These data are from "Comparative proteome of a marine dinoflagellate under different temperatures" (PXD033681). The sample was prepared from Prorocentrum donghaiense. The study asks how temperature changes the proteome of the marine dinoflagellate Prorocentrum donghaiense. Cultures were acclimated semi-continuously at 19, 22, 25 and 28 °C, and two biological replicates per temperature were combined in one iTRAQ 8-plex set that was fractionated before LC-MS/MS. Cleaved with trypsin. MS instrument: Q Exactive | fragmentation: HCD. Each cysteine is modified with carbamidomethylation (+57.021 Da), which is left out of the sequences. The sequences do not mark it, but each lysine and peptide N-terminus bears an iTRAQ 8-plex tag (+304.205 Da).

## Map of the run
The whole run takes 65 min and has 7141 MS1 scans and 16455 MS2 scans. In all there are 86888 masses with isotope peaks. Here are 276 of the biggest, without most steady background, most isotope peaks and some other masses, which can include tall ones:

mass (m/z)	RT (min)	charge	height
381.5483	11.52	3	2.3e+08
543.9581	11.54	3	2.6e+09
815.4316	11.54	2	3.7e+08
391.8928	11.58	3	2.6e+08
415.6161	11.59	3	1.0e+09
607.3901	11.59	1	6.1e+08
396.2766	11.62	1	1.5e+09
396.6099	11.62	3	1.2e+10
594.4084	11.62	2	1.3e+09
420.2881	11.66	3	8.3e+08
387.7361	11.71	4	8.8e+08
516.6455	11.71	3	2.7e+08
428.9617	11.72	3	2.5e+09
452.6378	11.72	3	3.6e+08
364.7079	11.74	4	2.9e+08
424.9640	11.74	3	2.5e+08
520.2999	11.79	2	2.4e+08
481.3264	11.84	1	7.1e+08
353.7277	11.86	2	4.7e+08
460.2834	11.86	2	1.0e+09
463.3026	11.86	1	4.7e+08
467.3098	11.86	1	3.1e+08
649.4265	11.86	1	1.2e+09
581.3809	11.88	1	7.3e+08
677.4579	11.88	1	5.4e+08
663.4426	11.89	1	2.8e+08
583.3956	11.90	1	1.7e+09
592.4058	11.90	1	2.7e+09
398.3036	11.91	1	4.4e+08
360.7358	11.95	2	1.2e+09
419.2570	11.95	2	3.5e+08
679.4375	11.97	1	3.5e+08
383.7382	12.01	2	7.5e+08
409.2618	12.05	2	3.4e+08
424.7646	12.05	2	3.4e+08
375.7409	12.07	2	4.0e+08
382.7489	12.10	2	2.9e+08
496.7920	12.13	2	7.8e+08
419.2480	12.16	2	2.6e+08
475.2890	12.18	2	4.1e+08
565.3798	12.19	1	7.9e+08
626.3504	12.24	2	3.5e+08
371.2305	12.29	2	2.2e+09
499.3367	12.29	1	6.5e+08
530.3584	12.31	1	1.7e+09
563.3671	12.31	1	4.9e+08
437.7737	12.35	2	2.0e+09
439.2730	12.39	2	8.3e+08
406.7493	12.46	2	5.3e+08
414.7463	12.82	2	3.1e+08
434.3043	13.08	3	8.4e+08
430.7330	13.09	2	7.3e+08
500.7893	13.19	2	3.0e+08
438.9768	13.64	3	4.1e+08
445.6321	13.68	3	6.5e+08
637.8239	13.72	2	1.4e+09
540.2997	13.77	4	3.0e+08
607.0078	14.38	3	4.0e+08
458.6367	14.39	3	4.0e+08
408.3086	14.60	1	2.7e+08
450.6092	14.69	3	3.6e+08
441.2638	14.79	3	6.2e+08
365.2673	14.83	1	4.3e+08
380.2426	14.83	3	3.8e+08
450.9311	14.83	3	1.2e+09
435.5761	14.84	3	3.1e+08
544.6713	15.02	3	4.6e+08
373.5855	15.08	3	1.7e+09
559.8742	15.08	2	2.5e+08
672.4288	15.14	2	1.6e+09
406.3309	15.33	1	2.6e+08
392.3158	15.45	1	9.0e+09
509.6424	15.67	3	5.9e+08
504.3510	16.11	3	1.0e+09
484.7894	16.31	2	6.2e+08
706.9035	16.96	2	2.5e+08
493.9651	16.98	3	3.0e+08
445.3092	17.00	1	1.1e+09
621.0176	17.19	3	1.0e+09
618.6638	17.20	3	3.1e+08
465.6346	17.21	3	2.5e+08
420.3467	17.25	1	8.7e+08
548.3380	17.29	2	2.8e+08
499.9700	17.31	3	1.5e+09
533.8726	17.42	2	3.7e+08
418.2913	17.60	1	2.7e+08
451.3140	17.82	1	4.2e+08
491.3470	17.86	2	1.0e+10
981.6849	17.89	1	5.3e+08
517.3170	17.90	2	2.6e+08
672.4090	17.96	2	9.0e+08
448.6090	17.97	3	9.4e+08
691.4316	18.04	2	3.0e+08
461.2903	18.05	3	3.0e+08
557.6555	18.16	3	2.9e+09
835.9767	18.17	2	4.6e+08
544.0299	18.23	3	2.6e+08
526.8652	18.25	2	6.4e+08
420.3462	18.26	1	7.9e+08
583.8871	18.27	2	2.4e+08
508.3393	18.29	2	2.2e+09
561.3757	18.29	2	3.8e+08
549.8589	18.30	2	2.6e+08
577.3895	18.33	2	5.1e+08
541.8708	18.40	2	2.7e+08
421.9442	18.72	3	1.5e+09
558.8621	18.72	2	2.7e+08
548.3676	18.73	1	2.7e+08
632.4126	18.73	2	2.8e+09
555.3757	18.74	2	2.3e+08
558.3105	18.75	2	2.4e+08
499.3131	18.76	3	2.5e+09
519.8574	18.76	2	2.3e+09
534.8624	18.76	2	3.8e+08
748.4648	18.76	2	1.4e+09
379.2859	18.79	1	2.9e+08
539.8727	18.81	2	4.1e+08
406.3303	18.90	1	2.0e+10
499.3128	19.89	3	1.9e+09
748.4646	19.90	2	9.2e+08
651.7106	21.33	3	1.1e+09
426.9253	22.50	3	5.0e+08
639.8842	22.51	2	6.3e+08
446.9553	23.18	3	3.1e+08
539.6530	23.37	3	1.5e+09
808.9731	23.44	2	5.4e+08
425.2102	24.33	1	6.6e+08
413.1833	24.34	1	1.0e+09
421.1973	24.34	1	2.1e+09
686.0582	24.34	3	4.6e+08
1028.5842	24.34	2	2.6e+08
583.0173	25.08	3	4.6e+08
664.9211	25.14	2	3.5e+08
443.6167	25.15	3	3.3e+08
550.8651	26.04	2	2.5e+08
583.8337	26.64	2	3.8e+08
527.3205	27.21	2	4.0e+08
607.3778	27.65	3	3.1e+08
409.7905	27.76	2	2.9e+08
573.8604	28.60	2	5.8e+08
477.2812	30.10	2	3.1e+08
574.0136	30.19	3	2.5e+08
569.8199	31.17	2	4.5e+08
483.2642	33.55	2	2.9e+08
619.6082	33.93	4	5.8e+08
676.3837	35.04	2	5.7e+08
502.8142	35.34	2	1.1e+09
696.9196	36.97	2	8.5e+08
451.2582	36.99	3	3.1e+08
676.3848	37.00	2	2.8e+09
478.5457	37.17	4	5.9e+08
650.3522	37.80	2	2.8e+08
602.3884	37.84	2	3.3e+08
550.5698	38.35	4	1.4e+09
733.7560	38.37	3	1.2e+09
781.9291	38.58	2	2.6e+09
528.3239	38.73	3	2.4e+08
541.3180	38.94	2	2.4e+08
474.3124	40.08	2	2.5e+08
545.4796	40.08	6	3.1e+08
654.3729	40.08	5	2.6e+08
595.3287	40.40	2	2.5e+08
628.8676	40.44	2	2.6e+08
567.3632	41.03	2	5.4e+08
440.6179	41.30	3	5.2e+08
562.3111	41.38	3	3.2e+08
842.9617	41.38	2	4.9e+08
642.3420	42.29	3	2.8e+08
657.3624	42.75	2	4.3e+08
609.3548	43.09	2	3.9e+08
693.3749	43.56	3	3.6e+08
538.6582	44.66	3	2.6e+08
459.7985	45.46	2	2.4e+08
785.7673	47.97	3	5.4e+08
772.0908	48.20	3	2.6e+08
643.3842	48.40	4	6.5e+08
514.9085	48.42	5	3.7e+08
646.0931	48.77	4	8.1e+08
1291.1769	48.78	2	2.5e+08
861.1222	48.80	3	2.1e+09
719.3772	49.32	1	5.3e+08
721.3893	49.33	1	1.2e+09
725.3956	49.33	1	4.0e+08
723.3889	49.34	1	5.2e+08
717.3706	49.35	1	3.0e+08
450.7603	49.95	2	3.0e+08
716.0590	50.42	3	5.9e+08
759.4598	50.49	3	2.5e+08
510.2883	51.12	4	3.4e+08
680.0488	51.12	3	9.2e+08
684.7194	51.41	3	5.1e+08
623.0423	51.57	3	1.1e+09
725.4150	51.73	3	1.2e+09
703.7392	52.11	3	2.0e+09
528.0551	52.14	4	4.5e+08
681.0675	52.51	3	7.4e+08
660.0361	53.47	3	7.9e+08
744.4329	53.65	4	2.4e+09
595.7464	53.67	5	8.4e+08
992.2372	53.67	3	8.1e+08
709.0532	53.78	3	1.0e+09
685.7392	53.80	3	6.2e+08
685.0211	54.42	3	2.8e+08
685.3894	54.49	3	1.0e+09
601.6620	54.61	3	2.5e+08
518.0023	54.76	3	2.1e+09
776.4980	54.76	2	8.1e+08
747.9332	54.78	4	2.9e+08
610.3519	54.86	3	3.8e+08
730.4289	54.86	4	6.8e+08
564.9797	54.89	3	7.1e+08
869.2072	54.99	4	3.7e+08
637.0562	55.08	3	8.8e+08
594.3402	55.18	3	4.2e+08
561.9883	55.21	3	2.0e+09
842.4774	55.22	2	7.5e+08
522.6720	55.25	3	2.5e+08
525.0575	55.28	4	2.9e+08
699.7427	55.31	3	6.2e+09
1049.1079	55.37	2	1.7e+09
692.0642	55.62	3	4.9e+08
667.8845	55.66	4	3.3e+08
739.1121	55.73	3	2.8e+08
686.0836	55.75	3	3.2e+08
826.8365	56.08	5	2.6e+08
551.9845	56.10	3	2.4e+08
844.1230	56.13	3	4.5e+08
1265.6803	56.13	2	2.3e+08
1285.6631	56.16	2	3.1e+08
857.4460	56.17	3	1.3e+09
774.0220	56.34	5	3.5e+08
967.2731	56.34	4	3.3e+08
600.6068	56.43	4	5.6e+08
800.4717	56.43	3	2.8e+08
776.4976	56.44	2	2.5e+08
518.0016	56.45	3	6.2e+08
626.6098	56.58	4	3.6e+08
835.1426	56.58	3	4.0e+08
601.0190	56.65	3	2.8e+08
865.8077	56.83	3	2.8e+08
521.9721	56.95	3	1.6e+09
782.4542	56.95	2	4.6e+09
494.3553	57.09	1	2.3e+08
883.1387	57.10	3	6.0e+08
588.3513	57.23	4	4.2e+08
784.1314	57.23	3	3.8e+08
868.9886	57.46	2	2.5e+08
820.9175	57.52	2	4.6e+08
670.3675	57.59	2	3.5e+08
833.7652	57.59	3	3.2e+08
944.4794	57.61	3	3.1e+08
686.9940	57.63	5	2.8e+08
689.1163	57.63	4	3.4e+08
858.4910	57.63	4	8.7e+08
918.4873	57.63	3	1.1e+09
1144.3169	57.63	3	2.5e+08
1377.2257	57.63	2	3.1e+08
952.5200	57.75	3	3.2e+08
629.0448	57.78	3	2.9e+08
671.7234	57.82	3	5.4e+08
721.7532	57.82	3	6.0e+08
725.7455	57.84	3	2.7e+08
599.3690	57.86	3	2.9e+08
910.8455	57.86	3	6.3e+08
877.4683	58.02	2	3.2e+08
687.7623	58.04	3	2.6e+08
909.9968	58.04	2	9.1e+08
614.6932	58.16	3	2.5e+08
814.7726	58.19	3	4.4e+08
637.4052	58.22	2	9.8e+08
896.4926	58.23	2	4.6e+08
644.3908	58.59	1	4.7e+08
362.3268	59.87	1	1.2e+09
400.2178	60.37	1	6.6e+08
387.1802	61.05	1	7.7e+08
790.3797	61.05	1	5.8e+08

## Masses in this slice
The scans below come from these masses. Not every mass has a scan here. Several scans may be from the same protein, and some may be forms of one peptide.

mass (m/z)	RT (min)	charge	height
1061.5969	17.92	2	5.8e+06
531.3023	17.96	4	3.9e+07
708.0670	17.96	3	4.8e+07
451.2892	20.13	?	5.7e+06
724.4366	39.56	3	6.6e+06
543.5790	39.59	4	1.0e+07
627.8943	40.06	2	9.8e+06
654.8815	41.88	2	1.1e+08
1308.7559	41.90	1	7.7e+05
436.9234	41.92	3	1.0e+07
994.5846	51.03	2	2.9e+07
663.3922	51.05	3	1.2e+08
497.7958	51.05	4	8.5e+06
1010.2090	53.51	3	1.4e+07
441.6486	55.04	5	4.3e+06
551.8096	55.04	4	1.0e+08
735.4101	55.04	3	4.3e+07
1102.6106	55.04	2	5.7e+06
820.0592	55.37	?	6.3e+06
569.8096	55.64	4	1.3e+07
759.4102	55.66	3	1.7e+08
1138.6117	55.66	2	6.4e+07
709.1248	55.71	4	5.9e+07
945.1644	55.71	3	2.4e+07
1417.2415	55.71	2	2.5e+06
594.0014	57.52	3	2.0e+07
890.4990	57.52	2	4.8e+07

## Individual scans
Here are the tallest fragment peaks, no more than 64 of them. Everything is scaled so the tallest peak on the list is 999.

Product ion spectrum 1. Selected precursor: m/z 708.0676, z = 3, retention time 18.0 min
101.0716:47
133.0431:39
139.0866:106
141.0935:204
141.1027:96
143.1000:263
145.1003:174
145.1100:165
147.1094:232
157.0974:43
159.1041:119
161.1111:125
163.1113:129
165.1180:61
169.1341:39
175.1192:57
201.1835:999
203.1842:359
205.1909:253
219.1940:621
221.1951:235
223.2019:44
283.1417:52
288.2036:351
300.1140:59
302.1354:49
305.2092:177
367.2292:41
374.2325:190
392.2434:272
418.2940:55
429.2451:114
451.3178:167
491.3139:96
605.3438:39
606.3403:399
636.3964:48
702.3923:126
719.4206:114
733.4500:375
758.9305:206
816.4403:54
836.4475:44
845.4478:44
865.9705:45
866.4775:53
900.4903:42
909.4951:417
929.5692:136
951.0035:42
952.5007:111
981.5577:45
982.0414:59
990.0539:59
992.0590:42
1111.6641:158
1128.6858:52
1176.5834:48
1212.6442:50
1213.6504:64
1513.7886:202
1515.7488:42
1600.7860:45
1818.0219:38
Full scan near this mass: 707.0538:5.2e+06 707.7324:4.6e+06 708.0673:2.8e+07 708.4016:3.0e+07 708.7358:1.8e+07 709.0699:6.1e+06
Annotated peaks:
- y1, 451.3178
- y3, 636.3964
- y4, 733.4500
- y4^2, 367.2292
- y6, 929.5692
- y10^2, 702.3923
- y11^2, 758.9305
- y12^2, 816.4403
- y13^2, 865.9705
- b1, 392.2434
- b2, 491.3139
- b3, 606.3403
- b4, 719.4206
- b13^2, 836.4475
- b8-NH3, 1176.5834
- internal PGQ, 283.1417
- Q immonium, 101.0716
- C(cam) immonium, 133.0431
- y13^2 isotope, 866.4775
First choice: SVDISACRPVPGQK, 99%

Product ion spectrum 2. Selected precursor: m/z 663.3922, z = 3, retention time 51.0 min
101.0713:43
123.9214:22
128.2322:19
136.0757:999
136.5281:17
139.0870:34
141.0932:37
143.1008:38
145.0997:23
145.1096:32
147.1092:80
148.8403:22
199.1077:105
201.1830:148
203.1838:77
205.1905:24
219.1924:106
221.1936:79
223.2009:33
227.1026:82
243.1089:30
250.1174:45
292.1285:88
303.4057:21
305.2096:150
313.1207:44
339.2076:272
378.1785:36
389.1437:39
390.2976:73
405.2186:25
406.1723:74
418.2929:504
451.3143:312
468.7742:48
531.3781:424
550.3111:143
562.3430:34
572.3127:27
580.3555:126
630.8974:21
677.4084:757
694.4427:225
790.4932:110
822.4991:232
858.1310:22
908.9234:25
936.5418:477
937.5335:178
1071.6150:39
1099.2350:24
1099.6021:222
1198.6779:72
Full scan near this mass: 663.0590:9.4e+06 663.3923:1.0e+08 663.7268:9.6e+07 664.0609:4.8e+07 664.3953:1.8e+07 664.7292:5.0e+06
Annotated peaks:
- y1, 451.3143
- y2, 580.3555
- y3, 677.4084
- y3^2, 339.2076
- y4, 790.4932
- b1, 418.2929
- b2, 531.3781
- b3, 694.4427
- b4, 822.4991
- b5, 936.5418
- b6, 1099.6021
- b7, 1198.6779
- y2-H2O, 562.3430
- a1, 390.2976
- a6, 1071.6150
- internal PE-CO, 199.1077
- internal PE, 227.1026
- internal QN, 243.1089
- internal YQ, 292.1285
- internal YQN, 406.1723
- Q immonium, 101.0713
- Y immonium, 136.0757
- tag ion, 305.2096
First choice: ILYQNYVIPEK, 99%

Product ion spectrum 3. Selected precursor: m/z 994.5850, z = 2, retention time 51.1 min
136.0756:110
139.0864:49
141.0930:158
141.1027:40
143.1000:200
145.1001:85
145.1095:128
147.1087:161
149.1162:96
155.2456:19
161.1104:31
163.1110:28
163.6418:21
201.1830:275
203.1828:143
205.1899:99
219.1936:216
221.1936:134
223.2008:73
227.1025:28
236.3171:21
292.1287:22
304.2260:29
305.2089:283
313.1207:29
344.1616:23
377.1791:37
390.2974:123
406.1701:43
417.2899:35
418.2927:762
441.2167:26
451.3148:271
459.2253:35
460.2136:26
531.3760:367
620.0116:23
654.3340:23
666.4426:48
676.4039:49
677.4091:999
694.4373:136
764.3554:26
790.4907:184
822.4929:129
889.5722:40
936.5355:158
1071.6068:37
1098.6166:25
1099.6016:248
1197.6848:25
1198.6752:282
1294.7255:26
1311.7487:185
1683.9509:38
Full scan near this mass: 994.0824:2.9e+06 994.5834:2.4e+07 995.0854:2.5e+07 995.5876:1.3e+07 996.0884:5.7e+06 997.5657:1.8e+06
The same neutral mass as scan 2, at another charge and at about the same time. Shared peaks include that scan's b3, b4, b5, b6, b7, y1, y3 and y4.
Annotated peaks:
- y1, 451.3148
- y3, 677.4091
- y4, 790.4907
- y8, 1294.7255
- b1, 418.2927
- b2, 531.3760
- b3, 694.4373
- b4, 822.4929
- b5, 936.5355
- b6, 1099.6016
- b7, 1198.6752
- b8, 1311.7487
- a1, 390.2974
- a3, 666.4426
- a6, 1071.6068
- internal PE, 227.1025
- internal YQ, 292.1287
- internal NYV, 377.1791
- internal YQN, 406.1701
- Y immonium, 136.0756
- tag ion, 305.2089
First choice: ILYQNYVIPEK, 99%

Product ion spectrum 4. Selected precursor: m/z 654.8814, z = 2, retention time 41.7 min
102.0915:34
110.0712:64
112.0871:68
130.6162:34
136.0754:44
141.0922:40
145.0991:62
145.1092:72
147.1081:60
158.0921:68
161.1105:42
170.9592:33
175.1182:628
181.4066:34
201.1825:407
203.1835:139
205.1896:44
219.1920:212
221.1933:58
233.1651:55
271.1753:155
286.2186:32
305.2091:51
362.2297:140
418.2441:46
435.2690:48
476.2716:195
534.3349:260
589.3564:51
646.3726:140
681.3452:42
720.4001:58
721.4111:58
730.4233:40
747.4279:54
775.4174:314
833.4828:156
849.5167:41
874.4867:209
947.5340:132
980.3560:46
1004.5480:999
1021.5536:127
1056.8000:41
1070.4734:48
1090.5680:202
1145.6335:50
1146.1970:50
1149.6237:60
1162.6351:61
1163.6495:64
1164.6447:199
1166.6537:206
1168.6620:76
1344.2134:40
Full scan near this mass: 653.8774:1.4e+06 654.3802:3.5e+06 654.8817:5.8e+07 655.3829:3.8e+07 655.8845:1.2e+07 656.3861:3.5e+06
Annotated peaks:
- y1, 175.1182
- y3, 435.2690
- y4, 534.3349
- y6, 720.4001
- y7, 833.4828
- y8, 947.5340
- b1, 362.2297
- b2, 476.2716
- b3, 589.3564
- b4, 646.3726
- b5, 775.4174
- b6, 874.4867
- b7, 1021.5536
- y1-NH3, 158.0921
- y2-NH3, 271.1753
- y3-NH3, 418.2441
- a5, 747.4279
- R-NH3 immonium, 112.0871
- tag ion, 305.2091
First choice: GNLGEVFIR, 99%

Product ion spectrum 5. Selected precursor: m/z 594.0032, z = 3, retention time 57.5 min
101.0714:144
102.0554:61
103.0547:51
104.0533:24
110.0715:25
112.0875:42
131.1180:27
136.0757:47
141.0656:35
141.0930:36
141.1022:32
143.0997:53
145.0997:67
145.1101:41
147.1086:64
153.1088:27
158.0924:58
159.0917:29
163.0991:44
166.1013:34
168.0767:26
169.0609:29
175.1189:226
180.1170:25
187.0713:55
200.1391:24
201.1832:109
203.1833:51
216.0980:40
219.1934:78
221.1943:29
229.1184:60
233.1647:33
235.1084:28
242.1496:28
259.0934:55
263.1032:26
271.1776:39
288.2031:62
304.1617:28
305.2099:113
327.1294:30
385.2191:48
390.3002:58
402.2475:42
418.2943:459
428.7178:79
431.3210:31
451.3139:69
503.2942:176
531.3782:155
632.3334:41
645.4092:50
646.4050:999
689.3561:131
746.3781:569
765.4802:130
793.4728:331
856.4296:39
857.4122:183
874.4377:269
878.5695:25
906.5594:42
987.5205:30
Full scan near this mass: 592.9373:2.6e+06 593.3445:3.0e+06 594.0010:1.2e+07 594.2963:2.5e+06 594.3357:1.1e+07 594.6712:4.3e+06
Annotated peaks:
- y1, 175.1189
- y2, 288.2031
- y3, 402.2475
- y4, 503.2942
- y5, 632.3334
- y6, 689.3561
- y7, 746.3781
- y8, 874.4377
- y9, 987.5205
- b1, 418.2943
- b2, 531.3782
- b3, 646.4050
- b4, 793.4728
- b5, 906.5594
- y1-NH3, 158.0924
- y2-NH3, 271.1776
- y3-NH3, 385.2191
- y8-H2O, 856.4296
- y8-NH3, 857.4122
- y8-H2O^2, 428.7178
- a1, 390.3002
- a4, 765.4802
- a5, 878.5695
- internal GE-H2O, 169.0609
- internal GE, 187.0713
- internal TN, 216.0980
- internal ID, 229.1184
- internal DF-CO, 235.1084
- internal LQ, 242.1496
- internal DF, 263.1032
- Q immonium, 101.0714
- E immonium, 102.0554
- R-NH3 immonium, 112.0875
- tag ion, 305.2099
First choice: LIDFLQGGETNLR, 99%

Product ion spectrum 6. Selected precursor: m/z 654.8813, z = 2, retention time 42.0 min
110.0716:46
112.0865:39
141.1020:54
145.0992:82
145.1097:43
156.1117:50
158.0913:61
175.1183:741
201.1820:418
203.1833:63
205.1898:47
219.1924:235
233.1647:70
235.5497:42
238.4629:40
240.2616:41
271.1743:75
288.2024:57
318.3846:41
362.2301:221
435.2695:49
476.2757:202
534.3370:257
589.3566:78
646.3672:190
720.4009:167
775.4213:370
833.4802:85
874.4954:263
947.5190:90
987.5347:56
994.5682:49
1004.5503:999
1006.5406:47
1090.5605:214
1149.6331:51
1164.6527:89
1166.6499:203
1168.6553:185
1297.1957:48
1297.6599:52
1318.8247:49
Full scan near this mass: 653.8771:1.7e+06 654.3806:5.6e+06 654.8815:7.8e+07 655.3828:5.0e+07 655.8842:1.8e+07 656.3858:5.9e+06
Same precursor as scan 4 and at about the same time. The peaks in common include scan 4's b5, b6, y1, y3, y4, y6, y7 and y8.
Annotated peaks:
- y1, 175.1183
- y2, 288.2024
- y3, 435.2695
- y4, 534.3370
- y6, 720.4009
- y7, 833.4802
- y8, 947.5190
- b1, 362.2301
- b2, 476.2757
- b3, 589.3566
- b5, 775.4213
- b6, 874.4954
- y1-NH3, 158.0913
- y2-NH3, 271.1743
- precursor-NH3^2, 646.3672
- R-NH3 immonium, 112.0865
First choice: GNLGEVFIR, 99%

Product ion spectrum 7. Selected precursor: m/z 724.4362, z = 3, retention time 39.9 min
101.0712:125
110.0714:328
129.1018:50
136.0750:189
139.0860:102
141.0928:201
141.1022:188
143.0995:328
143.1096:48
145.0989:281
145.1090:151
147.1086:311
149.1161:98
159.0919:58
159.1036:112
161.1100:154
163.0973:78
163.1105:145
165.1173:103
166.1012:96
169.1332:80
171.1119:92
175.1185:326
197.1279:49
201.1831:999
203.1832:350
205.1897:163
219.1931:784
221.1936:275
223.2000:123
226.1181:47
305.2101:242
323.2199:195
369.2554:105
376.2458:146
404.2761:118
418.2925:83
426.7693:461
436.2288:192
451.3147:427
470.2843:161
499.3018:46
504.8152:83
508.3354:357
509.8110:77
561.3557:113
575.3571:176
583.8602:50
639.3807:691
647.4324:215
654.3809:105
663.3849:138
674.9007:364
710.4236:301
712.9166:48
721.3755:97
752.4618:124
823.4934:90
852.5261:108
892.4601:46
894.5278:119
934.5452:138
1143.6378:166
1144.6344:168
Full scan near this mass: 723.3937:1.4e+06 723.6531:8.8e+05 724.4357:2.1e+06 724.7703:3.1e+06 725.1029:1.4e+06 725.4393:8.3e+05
Annotated peaks:
- y1, 451.3147
- y2, 508.3354
- y3, 639.3807
- y4, 752.4618
- y5, 823.4934
- y6, 894.5278
- b1^2, 369.2554
- b2, 852.5261
- b2^2, 426.7693
- b3^2, 470.2843
- b5^2, 575.3571
- b7^2, 674.9007
- b8^2, 710.4236
- b4-H2O^2, 509.8110
- Q immonium, 101.0712
- tag ion, 305.2101
First choice: KDSPLQAALMGK, 99%

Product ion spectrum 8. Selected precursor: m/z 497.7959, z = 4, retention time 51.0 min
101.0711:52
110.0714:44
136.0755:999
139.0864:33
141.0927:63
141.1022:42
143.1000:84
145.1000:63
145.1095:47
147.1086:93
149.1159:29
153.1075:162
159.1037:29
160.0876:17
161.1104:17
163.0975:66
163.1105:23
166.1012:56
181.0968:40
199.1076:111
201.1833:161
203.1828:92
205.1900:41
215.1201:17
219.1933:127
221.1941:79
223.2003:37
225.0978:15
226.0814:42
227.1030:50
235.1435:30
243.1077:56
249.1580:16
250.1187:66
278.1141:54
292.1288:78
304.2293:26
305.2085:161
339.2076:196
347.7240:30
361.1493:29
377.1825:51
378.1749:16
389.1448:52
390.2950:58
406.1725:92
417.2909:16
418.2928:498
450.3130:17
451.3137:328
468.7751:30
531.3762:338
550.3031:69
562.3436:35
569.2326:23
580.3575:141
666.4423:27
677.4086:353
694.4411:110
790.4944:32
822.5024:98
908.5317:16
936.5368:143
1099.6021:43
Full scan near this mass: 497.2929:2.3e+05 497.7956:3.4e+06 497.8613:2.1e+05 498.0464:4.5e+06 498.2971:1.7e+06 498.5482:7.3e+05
The same neutral mass as scan 2, at another charge and at about the same time. Shared peaks include that scan's b4, b5, b6, y1, y2, y3, y3^2 and y4.
Annotated peaks:
- y1, 451.3137
- y2, 580.3575
- y3, 677.4086
- y3^2, 339.2076
- y4, 790.4944
- b1, 418.2928
- b2, 531.3762
- b3, 694.4411
- b4, 822.5024
- b5, 936.5368
- b6, 1099.6021
- y2-H2O, 562.3436
- a1, 390.2950
- a3, 666.4423
- internal PE-CO, 199.1076
- internal PE, 227.1030
- internal QN, 243.1077
- internal NY-CO, 250.1187
- internal NY, 278.1141
- internal YQ, 292.1288
- internal NYV, 377.1825
- internal YQN, 406.1725
- internal YQNY, 569.2326
- Q immonium, 101.0711
- Y immonium, 136.0755
- tag ion, 305.2085
First choice: ILYQNYVIPEK, 99%

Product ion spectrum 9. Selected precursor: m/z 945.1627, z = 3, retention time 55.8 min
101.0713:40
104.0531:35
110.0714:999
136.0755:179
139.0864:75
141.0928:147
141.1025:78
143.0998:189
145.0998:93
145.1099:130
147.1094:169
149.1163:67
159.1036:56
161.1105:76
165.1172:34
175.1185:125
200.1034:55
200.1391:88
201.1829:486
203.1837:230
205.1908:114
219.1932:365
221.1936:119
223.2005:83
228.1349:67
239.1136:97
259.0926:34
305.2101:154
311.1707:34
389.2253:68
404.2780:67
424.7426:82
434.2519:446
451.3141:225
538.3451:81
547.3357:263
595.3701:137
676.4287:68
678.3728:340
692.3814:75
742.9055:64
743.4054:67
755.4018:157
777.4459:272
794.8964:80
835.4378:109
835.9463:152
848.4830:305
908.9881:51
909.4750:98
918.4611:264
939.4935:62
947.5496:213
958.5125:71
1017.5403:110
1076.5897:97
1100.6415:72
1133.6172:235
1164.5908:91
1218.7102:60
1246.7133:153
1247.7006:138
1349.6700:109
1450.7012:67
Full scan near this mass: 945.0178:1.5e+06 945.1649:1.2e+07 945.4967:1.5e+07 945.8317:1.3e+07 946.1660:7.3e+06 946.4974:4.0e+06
Annotated peaks:
- y1, 451.3141
- y2, 538.3451
- y3, 595.3701
- y4, 755.4018
- y5, 918.4611
- y6, 1017.5403
- y7, 1164.5908
- y9, 1349.6700
- y10, 1450.7012
- b1, 434.2519
- b2, 547.3357
- b3, 678.3728
- b4, 777.4459
- b5, 848.4830
- b6, 947.5496
- b7, 1076.5897
- b8, 1133.6172
- b9, 1246.7133
- b10^2, 692.3814
- b11^2, 742.9055
- b13^2, 835.4378
- b14^2, 908.9881
- b15^2, 958.5125
- precursor-NH3^3, 939.4935
- internal HT, 239.1136
- Q immonium, 101.0713
- M immonium, 104.0531
- H immonium, 110.0714
- Y immonium, 136.0755
- tag ion, 305.2101
- b11^2 isotope, 743.4054
- b13^2 isotope, 835.9463
First choice: ELMVAVEGLHTGQFVYCGSK, 99%

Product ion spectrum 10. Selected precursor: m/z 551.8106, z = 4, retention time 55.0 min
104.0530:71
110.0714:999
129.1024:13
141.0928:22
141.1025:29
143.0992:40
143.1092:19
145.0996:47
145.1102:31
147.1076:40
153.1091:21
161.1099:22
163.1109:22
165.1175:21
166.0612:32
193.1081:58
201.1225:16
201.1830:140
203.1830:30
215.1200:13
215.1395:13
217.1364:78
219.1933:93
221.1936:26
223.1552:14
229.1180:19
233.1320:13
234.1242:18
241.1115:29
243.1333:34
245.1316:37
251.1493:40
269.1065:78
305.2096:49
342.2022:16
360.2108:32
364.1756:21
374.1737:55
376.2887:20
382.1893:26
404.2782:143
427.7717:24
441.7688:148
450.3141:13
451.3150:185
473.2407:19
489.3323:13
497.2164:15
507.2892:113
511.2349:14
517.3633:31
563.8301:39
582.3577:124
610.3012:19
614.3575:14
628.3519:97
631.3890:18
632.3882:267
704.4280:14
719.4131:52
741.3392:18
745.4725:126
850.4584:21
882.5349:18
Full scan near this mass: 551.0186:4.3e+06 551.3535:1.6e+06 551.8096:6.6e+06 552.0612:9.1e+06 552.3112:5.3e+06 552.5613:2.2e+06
Annotated peaks:
- y1, 451.3150
- y2, 582.3577
- y3, 719.4131
- y3^2, 360.2108
- y4, 850.4584
- b1, 404.2782
- b2, 517.3633
- b3, 632.3882
- b4, 745.4725
- b5, 882.5349
- b5^2, 441.7688
- b6^2, 507.2892
- b7^2, 563.8301
- b8^2, 628.3519
- a1, 376.2887
- internal LD-CO, 201.1225
- internal IE-CO, 215.1395
- internal MI-CO, 217.1364
- internal LH-CO, 223.1552
- internal LD, 229.1180
- internal HM-CO, 241.1115
- internal IE, 243.1333
- internal MI, 245.1316
- internal LH, 251.1493
- internal HM, 269.1065
- internal LDL, 342.2022
- internal MIE, 374.1737
- internal LHM, 382.1893
- internal MIEV, 473.2407
- internal DLHM, 497.2164
- internal HMIE, 511.2349
- M immonium, 104.0530
- H immonium, 110.0714
- tag ion, 305.2096
First choice: VLDLHMIEVMHMK, 99%

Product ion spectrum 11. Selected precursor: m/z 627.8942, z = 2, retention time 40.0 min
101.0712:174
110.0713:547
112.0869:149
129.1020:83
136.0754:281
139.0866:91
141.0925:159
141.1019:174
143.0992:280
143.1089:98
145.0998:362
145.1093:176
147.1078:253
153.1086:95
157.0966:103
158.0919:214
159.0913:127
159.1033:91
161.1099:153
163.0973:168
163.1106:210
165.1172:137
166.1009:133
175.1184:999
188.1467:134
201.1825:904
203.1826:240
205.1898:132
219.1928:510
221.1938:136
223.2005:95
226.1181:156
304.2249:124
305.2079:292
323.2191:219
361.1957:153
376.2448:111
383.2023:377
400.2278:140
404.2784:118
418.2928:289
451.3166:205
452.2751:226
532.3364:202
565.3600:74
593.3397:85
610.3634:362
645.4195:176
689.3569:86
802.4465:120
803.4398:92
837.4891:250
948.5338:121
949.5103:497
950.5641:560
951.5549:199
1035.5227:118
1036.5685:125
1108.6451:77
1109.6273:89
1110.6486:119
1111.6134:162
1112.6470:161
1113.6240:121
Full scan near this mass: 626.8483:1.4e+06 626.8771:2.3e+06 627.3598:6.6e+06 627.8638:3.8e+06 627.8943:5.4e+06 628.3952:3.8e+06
Annotated peaks:
- y1, 175.1184
- y3, 400.2278
- y5, 610.3634
- y7, 837.4891
- b1, 418.2928
- b2, 532.3364
- b3, 645.4195
- y1-NH3, 158.0919
- y3-NH3, 383.2023
- y5-NH3, 593.3397
- Q immonium, 101.0712
- R-NH3 immonium, 112.0869
- tag ion, 305.2079
First choice: LNLPLPQR, 35%

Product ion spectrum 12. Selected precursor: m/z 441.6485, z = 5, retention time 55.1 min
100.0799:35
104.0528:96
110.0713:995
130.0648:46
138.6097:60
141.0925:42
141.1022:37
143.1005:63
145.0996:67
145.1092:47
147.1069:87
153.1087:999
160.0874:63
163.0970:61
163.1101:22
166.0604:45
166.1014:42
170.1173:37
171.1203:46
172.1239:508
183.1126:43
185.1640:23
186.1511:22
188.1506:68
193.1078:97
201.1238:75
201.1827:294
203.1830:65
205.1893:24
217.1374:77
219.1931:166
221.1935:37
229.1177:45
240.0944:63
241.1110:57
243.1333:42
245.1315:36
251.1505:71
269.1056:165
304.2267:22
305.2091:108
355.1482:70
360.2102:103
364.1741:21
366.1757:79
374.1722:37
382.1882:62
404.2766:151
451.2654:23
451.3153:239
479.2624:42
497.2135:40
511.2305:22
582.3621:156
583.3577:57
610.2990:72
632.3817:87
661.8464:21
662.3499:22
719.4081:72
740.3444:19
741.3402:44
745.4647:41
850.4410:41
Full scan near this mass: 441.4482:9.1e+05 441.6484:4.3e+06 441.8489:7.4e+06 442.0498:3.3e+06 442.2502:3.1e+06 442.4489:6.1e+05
Same neutral mass as scan 10, at another charge and at about the same time. The peaks in common include that scan's b1, b3, b4, y1, y2, y3, y3^2 and y4.
Annotated peaks:
- y1, 451.3153
- y2, 582.3621
- y3, 719.4081
- y3^2, 360.2102
- y4, 850.4410
- y8^2, 661.8464
- b1, 404.2766
- b3, 632.3817
- b4, 745.4647
- internal DLH, 366.1757
- internal MIE, 374.1722
- internal LHM, 382.1882
- internal DLHM, 497.2135
- internal HMIE, 511.2305
- M immonium, 104.0528
- H immonium, 110.0713
- tag ion, 305.2091
- y8^2 isotope, 662.3499
First choice: VLDLHMIEVMHMK, 99%

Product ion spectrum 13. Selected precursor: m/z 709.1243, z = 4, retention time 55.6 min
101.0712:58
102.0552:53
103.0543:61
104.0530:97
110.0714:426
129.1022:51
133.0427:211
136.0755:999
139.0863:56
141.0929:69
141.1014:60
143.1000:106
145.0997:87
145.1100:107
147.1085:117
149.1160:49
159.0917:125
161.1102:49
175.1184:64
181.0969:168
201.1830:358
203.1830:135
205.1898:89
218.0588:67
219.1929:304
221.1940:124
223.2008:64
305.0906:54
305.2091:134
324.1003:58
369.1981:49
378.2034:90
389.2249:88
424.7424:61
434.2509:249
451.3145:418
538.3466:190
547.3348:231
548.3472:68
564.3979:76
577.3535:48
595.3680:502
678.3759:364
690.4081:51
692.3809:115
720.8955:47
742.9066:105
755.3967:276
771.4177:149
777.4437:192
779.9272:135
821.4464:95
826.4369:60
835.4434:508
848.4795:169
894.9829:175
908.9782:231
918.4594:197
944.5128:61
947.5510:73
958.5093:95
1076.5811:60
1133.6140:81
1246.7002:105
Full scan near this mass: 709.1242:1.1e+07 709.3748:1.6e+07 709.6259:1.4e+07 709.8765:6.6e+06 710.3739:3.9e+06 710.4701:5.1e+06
Same neutral mass as scan 9, at another charge and at about the same time. Recurring here: scan 9's b13^2, b14^2, b15^2, y1, y2, y3, y4 and y5.
Annotated peaks:
- y1, 451.3145
- y2, 538.3466
- y3, 595.3680
- y4, 755.3967
- y4^2, 378.2034
- y5, 918.4594
- b1, 434.2509
- b2, 547.3348
- b3, 678.3759
- b4, 777.4437
- b5, 848.4795
- b6, 947.5510
- b7, 1076.5811
- b8, 1133.6140
- b9, 1246.7002
- b10^2, 692.3809
- b11^2, 742.9066
- b12^2, 771.4177
- b13^2, 835.4434
- b14^2, 908.9782
- b15^2, 958.5093
- y3-H2O, 577.3535
- y4-H2O^2, 369.1981
- b13-H2O^2, 826.4369
- internal CG, 218.0588
- internal CGS, 305.0906
- internal YC, 324.1003
- Q immonium, 101.0712
- E immonium, 102.0552
- M immonium, 104.0530
- H immonium, 110.0714
- C(cam) immonium, 133.0427
- Y immonium, 136.0755
- tag ion, 305.2091
First choice: ELMVAVEGLHTGQFVYCGSK, 99%

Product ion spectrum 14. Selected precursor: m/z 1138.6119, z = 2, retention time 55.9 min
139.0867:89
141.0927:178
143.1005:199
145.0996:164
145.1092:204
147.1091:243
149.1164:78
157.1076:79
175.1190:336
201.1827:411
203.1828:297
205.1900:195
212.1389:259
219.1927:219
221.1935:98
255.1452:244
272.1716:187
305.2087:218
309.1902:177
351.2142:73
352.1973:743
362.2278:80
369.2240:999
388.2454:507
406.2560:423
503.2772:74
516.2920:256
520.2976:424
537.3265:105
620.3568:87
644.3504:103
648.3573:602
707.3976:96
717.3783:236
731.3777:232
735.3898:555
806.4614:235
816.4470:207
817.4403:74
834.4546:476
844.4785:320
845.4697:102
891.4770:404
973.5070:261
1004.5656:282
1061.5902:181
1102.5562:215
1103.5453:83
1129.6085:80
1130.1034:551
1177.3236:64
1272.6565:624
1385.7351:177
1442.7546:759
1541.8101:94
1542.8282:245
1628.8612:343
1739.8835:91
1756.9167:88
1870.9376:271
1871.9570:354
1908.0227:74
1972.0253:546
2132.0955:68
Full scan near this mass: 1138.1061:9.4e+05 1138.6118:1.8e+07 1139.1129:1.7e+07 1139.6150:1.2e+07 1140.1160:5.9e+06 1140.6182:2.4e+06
Annotated peaks:
- y1, 175.1190
- y2, 272.1716
- y3, 369.2240
- y4, 516.2920
- y6, 644.3504
- y7, 731.3777
- y8, 844.4785
- y9, 973.5070
- y10, 1102.5562
- y12, 1272.6565
- y13, 1385.7351
- y14, 1442.7546
- y15, 1541.8101
- y16, 1628.8612
- y17, 1756.9167
- y18, 1870.9376
- b1, 406.2560
- b2, 520.2976
- b3, 648.3573
- b4, 735.3898
- b5, 834.4546
- b6, 891.4770
- b7, 1004.5656
- b8, 1061.5902
- b16, 1908.0227
- y1-H2O, 157.1076
- y2-NH3, 255.1452
- y3-H2O, 351.2142
- y3-NH3, 352.1973
- y17-NH3, 1739.8835
- b2-NH3, 503.2772
- b4-H2O, 717.3783
- b5-H2O, 816.4470
- b5-NH3, 817.4403
- a3, 620.3568
- a4, 707.3976
- a5, 806.4614
- precursor-H2O^2, 1129.6085
- precursor-NH3^2, 1130.1034
First choice: TNQSVGLGIEELSGAFPPR, 99%

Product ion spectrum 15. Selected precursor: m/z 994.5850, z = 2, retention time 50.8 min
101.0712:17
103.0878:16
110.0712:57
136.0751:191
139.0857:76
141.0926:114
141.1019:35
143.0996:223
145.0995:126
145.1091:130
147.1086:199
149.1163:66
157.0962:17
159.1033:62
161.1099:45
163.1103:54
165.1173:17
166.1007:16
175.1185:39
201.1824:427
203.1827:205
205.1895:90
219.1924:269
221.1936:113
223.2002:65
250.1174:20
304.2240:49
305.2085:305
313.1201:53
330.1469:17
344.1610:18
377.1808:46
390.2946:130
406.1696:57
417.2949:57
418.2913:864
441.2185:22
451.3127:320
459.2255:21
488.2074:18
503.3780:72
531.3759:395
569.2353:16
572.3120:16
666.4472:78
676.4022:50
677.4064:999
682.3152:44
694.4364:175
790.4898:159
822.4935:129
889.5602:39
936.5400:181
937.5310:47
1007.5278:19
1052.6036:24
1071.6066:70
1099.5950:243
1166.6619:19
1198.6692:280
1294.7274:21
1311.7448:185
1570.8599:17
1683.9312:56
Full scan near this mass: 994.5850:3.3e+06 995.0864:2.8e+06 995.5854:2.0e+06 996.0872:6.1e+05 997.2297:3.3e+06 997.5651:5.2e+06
Same precursor as scan 3 and at about the same time. Recurring here: scan 3's b5, b6, b7, b8, y1, y3, y4 and y8.
Annotated peaks:
- y1, 451.3127
- y3, 677.4064
- y4, 790.4898
- y5, 889.5602
- y7, 1166.6619
- y8, 1294.7274
- y10, 1570.8599
- b1, 418.2913
- b2, 531.3759
- b3, 694.4364
- b4, 822.4935
- b5, 936.5400
- b6, 1099.5950
- b7, 1198.6692
- b8, 1311.7448
- a1, 390.2946
- a2, 503.3780
- a3, 666.4472
- a6, 1071.6066
- internal NYV, 377.1808
- internal YQN, 406.1696
- Q immonium, 101.0712
- Y immonium, 136.0751
- tag ion, 305.2085
First choice: ILYQNYVIPEK, 99%

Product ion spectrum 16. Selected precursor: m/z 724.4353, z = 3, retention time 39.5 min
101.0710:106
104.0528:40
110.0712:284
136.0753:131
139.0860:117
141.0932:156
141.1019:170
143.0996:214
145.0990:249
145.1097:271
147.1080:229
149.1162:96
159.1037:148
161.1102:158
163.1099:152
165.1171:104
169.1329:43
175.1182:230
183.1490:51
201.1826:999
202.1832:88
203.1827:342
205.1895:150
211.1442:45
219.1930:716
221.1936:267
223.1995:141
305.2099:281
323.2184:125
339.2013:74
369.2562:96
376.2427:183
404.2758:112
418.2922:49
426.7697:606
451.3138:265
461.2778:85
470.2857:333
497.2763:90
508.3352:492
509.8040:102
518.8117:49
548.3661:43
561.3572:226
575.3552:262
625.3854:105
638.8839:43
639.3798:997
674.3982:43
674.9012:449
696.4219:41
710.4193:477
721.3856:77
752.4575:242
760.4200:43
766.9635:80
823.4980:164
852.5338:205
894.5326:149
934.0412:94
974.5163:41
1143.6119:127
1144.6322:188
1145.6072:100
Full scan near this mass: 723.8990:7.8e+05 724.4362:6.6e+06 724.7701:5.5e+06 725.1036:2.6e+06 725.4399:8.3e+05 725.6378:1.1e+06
Same precursor as scan 7 and at about the same time. Recurring here: that scan's b7^2, b8^2, y1, y2, y3, y4, y5 and y6.
Annotated peaks:
- y1, 451.3138
- y2, 508.3352
- y3, 639.3798
- y4, 752.4575
- y5, 823.4980
- y6, 894.5326
- b1^2, 369.2562
- b2, 852.5338
- b2^2, 426.7697
- b3^2, 470.2857
- b4^2, 518.8117
- b5^2, 575.3552
- b7^2, 674.9012
- b8^2, 710.4193
- b9^2, 766.9635
- b3-H2O^2, 461.2778
- b4-H2O^2, 509.8040
- internal PLQ, 339.2013
- Q immonium, 101.0710
- M immonium, 104.0528
- tag ion, 305.2099
First choice: KDSPLQAALMGK, 99%

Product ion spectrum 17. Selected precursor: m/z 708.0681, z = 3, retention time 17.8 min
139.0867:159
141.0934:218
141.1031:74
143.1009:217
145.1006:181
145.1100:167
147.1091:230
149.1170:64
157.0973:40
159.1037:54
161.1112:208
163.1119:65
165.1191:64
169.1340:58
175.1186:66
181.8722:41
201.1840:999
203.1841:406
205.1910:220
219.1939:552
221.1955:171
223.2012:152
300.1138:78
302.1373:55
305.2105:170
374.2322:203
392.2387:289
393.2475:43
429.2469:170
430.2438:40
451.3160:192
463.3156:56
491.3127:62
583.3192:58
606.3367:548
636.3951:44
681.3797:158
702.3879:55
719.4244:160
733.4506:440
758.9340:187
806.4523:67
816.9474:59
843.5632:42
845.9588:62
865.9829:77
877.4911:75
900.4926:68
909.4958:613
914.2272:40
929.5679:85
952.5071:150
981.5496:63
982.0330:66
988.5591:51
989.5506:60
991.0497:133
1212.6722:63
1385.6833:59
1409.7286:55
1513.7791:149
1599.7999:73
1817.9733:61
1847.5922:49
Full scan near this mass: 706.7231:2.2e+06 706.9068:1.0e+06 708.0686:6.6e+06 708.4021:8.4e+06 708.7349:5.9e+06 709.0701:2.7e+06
The same precursor as scan 1 and at about the same time. The peaks in common include that scan's b4, y1, y3, y4, y6, y10^2, y11^2 and y13^2.
Annotated peaks:
- y1, 451.3160
- y3, 636.3951
- y4, 733.4506
- y6, 929.5679
- y10^2, 702.3879
- y11^2, 758.9340
- y13^2, 865.9829
- b1, 392.2387
- b2, 491.3127
- b3, 606.3367
- b4, 719.4244
- b5, 806.4523
- b6, 877.4911
- a2, 463.3156
- tag ion, 305.2105
First choice: SVDISACRPVPGQK, 99%

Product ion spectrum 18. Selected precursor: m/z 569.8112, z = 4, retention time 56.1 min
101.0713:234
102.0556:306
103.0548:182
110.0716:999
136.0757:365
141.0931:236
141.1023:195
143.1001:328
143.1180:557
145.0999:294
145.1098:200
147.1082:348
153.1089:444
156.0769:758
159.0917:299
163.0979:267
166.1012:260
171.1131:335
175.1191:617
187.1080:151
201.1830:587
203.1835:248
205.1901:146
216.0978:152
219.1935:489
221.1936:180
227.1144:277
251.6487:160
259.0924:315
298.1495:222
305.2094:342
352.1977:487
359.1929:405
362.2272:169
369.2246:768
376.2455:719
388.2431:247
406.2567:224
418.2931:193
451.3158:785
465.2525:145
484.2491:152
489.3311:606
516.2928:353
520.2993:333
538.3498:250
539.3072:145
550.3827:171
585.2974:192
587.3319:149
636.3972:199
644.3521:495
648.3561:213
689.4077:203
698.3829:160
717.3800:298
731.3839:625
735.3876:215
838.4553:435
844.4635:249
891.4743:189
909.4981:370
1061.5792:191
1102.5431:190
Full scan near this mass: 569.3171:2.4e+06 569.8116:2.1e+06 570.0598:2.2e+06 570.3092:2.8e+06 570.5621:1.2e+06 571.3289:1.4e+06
The same neutral mass as scan 14, at another charge and at about the same time. Recurring here: scan 14's b8, y1, y3, y4, y6, y7, y8 and y10.
Annotated peaks:
- y1, 175.1191
- y3, 369.2246
- y4, 516.2928
- y5, 587.3319
- y6, 644.3521
- y7, 731.3839
- y8, 844.4635
- y10, 1102.5431
- b1, 406.2567
- b2, 520.2993
- b3, 648.3561
- b4, 735.3876
- b6, 891.4743
- b8, 1061.5792
- y3-NH3, 352.1977
- b4-H2O, 717.3800
- internal SGA, 216.0978
- Q immonium, 101.0713
- E immonium, 102.0556
- tag ion, 305.2094
First choice: TNQSVGLGIEELSGAFPPR, 99%

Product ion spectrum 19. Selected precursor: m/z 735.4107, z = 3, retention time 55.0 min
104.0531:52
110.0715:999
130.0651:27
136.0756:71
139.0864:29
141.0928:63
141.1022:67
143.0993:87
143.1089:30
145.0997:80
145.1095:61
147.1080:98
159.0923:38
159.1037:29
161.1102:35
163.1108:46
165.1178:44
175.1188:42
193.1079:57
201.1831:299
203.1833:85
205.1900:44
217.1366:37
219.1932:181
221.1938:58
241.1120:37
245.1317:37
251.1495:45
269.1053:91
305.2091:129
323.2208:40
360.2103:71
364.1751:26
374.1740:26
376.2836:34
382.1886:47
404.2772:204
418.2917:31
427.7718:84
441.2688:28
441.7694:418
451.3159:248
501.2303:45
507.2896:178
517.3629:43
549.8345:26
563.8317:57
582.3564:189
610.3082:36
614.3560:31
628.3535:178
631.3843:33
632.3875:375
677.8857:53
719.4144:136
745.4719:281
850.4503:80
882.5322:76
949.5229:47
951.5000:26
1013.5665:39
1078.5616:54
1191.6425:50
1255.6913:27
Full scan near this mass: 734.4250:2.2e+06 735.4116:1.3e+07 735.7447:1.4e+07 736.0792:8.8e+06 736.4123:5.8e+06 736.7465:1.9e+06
Same neutral mass as scan 10, at another charge and at about the same time. Recurring here: scan 10's b6^2, b7^2, b8^2, y1, y2, y3, y3^2 and y4.
Annotated peaks:
- y1, 451.3159
- y2, 582.3564
- y3, 719.4144
- y3^2, 360.2103
- y4, 850.4503
- y5, 949.5229
- y6, 1078.5616
- y7, 1191.6425
- b1, 404.2772
- b2, 517.3629
- b3, 632.3875
- b4, 745.4719
- b5, 882.5322
- b5^2, 441.7694
- b6, 1013.5665
- b6^2, 507.2896
- b7^2, 563.8317
- b8, 1255.6913
- b8^2, 628.3535
- b9^2, 677.8857
- a1, 376.2836
- internal MI-CO, 217.1366
- internal HM-CO, 241.1120
- internal MI, 245.1317
- internal LH, 251.1495
- internal HM, 269.1053
- internal MIE, 374.1740
- internal LHM, 382.1886
- M immonium, 104.0531
- H immonium, 110.0715
- tag ion, 305.2091
First choice: VLDLHMIEVMHMK, 99%

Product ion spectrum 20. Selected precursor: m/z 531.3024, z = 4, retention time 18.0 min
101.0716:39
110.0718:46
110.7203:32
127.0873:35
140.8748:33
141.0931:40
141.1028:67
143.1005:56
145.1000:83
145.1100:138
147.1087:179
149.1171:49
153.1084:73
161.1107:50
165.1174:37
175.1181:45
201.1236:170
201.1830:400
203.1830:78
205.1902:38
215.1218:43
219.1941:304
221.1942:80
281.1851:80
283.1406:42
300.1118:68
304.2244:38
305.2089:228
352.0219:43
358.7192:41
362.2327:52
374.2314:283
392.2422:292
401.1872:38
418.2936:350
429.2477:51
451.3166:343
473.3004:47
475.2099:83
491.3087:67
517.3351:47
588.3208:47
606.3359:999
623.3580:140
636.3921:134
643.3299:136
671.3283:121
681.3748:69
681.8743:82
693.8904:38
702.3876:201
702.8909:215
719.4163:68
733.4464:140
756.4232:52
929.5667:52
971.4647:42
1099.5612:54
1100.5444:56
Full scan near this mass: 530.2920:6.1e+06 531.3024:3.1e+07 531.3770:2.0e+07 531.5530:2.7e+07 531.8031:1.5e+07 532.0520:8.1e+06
The same neutral mass as scan 1, at another charge and at about the same time. Recurring here: scan 1's b2, b3, b4, y1, y3, y4, y6 and y10^2.
Annotated peaks:
- y1, 451.3166
- y3, 636.3921
- y4, 733.4464
- y6, 929.5667
- y8^2, 623.3580
- y10^2, 702.3876
- b1, 392.2422
- b2, 491.3087
- b3, 606.3359
- b4, 719.4163
- y4-NH3^2, 358.7192
- b2-H2O, 473.3004
- b3-H2O, 588.3208
- internal PGQ, 283.1406
- Q immonium, 101.0716
- tag ion, 305.2089
- y10^2 isotope, 702.8909
First choice: SVDISACRPVPGQK, 99%

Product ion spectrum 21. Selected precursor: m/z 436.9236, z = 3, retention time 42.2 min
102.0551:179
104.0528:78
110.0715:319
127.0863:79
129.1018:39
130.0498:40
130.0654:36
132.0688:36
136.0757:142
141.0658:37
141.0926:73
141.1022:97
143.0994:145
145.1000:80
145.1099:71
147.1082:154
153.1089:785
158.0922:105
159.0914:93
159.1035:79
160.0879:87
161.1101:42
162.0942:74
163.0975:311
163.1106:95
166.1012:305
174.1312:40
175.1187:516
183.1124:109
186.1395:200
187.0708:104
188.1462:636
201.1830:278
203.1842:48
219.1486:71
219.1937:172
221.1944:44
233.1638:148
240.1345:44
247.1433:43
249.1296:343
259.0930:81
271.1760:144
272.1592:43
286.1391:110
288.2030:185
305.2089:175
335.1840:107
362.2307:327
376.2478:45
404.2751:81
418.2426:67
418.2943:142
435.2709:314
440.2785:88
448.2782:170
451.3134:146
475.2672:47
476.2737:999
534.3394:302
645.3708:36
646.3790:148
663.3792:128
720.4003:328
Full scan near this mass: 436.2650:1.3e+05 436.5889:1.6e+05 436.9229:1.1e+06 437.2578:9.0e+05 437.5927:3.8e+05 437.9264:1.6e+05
The same neutral mass as scan 4, in a different charge state and at about the same time. Shared peaks include scan 4's b1, b2, b4, y1, y3, y4 and y6.
Annotated peaks:
- y1, 175.1187
- y2, 288.2030
- y3, 435.2709
- y4, 534.3394
- y5, 663.3792
- y6, 720.4003
- b1, 362.2307
- b2, 476.2737
- b4, 646.3790
- y1-NH3, 158.0922
- y2-NH3, 271.1760
- y3-NH3, 418.2426
- y5-H2O, 645.3708
- a2, 448.2782
- internal GEV, 286.1391
- E immonium, 102.0551
- tag ion, 305.2089
First choice: GNLGEVFIR, 99%

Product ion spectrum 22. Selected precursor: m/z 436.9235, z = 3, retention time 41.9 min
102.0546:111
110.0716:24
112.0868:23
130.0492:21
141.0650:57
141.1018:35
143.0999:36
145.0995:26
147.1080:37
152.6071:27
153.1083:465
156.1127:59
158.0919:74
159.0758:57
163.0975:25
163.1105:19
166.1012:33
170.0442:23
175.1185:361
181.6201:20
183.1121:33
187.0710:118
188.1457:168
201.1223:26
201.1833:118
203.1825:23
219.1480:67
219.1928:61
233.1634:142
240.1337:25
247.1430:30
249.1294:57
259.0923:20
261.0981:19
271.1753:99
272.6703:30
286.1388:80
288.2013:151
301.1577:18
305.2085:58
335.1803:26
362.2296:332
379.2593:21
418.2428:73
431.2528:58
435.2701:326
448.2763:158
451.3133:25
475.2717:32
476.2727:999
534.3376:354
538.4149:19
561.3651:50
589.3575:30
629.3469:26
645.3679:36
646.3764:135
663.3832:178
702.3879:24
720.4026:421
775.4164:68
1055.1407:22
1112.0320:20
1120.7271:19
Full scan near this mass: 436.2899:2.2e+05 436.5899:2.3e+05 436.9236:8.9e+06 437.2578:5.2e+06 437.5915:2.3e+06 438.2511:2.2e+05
The same precursor as scan 21 and at about the same time. The peaks in common include that scan's b2, b4, y1, y2, y3, y4, y5 and y6.
Annotated peaks:
- y1, 175.1185
- y2, 288.2013
- y3, 435.2701
- y4, 534.3376
- y5, 663.3832
- y6, 720.4026
- b1, 362.2296
- b2, 476.2727
- b3, 589.3575
- b4, 646.3764
- b5, 775.4164
- y1-NH3, 158.0919
- y2-NH3, 271.1753
- y3-NH3, 418.2428
- y5-H2O, 645.3679
- y6-H2O, 702.3879
- b4-NH3, 629.3469
- a2, 448.2763
- a3, 561.3651
- precursor-NH3^3, 431.2528
- internal GE-CO, 159.0758
- internal GE, 187.0710
- internal VF-CO, 219.1480
- internal VF, 247.1430
- internal GEV, 286.1388
- E immonium, 102.0546
- R-NH3 immonium, 112.0868
- tag ion, 305.2085
First choice: GNLGEVFIR, 99%

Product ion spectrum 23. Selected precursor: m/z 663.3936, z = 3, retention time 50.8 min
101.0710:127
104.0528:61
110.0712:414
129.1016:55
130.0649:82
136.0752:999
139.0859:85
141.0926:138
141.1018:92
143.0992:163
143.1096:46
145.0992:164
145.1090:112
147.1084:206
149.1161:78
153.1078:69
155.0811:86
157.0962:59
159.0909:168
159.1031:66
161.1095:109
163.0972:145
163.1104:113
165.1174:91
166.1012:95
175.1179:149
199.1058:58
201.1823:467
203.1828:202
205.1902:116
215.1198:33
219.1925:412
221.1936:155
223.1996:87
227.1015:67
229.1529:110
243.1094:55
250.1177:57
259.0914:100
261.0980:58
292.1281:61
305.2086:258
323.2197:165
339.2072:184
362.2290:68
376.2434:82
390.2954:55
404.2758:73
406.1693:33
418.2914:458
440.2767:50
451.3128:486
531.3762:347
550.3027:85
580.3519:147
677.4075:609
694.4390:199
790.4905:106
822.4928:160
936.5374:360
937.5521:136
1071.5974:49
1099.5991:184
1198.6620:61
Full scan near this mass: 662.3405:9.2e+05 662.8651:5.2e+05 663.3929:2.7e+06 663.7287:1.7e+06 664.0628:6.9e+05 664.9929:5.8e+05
The same neutral mass as scan 3, in a different charge state and at about the same time. Shared peaks include that scan's b3, b4, b5, b6, b7, y1, y3 and y4.
Annotated peaks:
- y1, 451.3128
- y2, 580.3519
- y3, 677.4075
- y3^2, 339.2072
- y4, 790.4905
- b1, 418.2914
- b2, 531.3762
- b3, 694.4390
- b4, 822.4928
- b5, 936.5374
- b6, 1099.5991
- b7, 1198.6620
- a1, 390.2954
- a6, 1071.5974
- internal PE-CO, 199.1058
- internal PE, 227.1015
- internal YQ, 292.1281
- internal YQN, 406.1693
- Q immonium, 101.0710
- Y immonium, 136.0752
- tag ion, 305.2086
First choice: ILYQNYVIPEK, 99%

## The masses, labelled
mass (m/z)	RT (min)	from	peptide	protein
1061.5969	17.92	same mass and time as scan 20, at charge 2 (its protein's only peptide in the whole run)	SVDISACRPVPGQK	Uncharacterized protein (A0ABN9SXL7) (rests on one peptide)
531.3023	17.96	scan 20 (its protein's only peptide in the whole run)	SVDISACRPVPGQK	Uncharacterized protein (A0ABN9SXL7) (rests on one peptide)
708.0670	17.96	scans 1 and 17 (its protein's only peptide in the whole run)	SVDISACRPVPGQK	Uncharacterized protein (A0ABN9SXL7) (rests on one peptide)
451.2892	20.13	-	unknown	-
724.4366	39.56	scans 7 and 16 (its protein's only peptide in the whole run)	KDSPLQAALMGK	Isoleucyl-tRNA synthetase (A0ABN9S303) (rests on one peptide)
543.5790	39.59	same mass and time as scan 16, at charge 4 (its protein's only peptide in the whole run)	KDSPLQAALMGK	Isoleucyl-tRNA synthetase (A0ABN9S303) (rests on one peptide)
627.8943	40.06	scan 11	LNLPLPQR (only a guess)	PIH1D1/2/3 CS-like domain-containing protein (A0ABN9XBN4), if the peptide is right
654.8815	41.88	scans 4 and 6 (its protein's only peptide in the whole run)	GNLGEVFIR	Sm protein F (A0ABN9UQ88) (rests on one peptide)
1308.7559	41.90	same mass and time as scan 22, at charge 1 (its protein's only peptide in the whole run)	GNLGEVFIR	Sm protein F (A0ABN9UQ88) (rests on one peptide)
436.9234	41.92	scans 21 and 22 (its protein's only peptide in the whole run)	GNLGEVFIR	Sm protein F (A0ABN9UQ88) (rests on one peptide)
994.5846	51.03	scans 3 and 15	ILYQNYVIPEK	Cytochrome c domain-containing protein (A0ABN9SW50)
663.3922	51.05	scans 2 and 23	ILYQNYVIPEK	Cytochrome c domain-containing protein (A0ABN9SW50)
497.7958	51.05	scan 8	ILYQNYVIPEK	Cytochrome c domain-containing protein (A0ABN9SW50)
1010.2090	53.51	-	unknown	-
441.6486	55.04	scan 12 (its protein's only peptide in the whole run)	VLDLHMIEVMHMK	T-complex protein 1 subunit zeta (A0ABN9VJF4) (rests on one peptide)
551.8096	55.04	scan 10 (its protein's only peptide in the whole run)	VLDLHMIEVMHMK	T-complex protein 1 subunit zeta (A0ABN9VJF4) (rests on one peptide)
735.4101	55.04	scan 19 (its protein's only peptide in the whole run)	VLDLHMIEVMHMK	T-complex protein 1 subunit zeta (A0ABN9VJF4) (rests on one peptide)
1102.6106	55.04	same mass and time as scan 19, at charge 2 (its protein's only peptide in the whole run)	VLDLHMIEVMHMK	T-complex protein 1 subunit zeta (A0ABN9VJF4) (rests on one peptide)
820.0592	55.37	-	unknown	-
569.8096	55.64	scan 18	TNQSVGLGIEELSGAFPPR	Cytochrome c domain-containing protein (A0ABN9SW50)
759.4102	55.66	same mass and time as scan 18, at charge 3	TNQSVGLGIEELSGAFPPR	Cytochrome c domain-containing protein (A0ABN9SW50)
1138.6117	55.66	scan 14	TNQSVGLGIEELSGAFPPR	Cytochrome c domain-containing protein (A0ABN9SW50)
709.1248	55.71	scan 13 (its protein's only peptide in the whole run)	ELMVAVEGLHTGQFVYCGSK	60S ribosomal protein L8 (A0ABN9V6R5) (rests on one peptide)
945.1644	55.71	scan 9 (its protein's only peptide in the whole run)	ELMVAVEGLHTGQFVYCGSK	60S ribosomal protein L8 (A0ABN9V6R5) (rests on one peptide)
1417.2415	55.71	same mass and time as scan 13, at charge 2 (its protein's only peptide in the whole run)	ELMVAVEGLHTGQFVYCGSK	60S ribosomal protein L8 (A0ABN9V6R5) (rests on one peptide)
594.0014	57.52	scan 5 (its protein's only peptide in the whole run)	LIDFLQGGETNLR	Helicase ATP-binding domain-containing protein (A0ABN9X9B1) (rests on one peptide)
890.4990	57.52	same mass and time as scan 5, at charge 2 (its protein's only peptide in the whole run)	LIDFLQGGETNLR	Helicase ATP-binding domain-containing protein (A0ABN9X9B1) (rests on one peptide)

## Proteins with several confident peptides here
- Scans 2, 3, 8, 14, 15, 18 and 23: 2 peptides of Cytochrome c domain-containing protein (PCOR1329_LOCUS33126, A0ABN9SW50, Prorocentrum cordatum). These scans cover residues 288-306 and 359-369 of its 377 residues.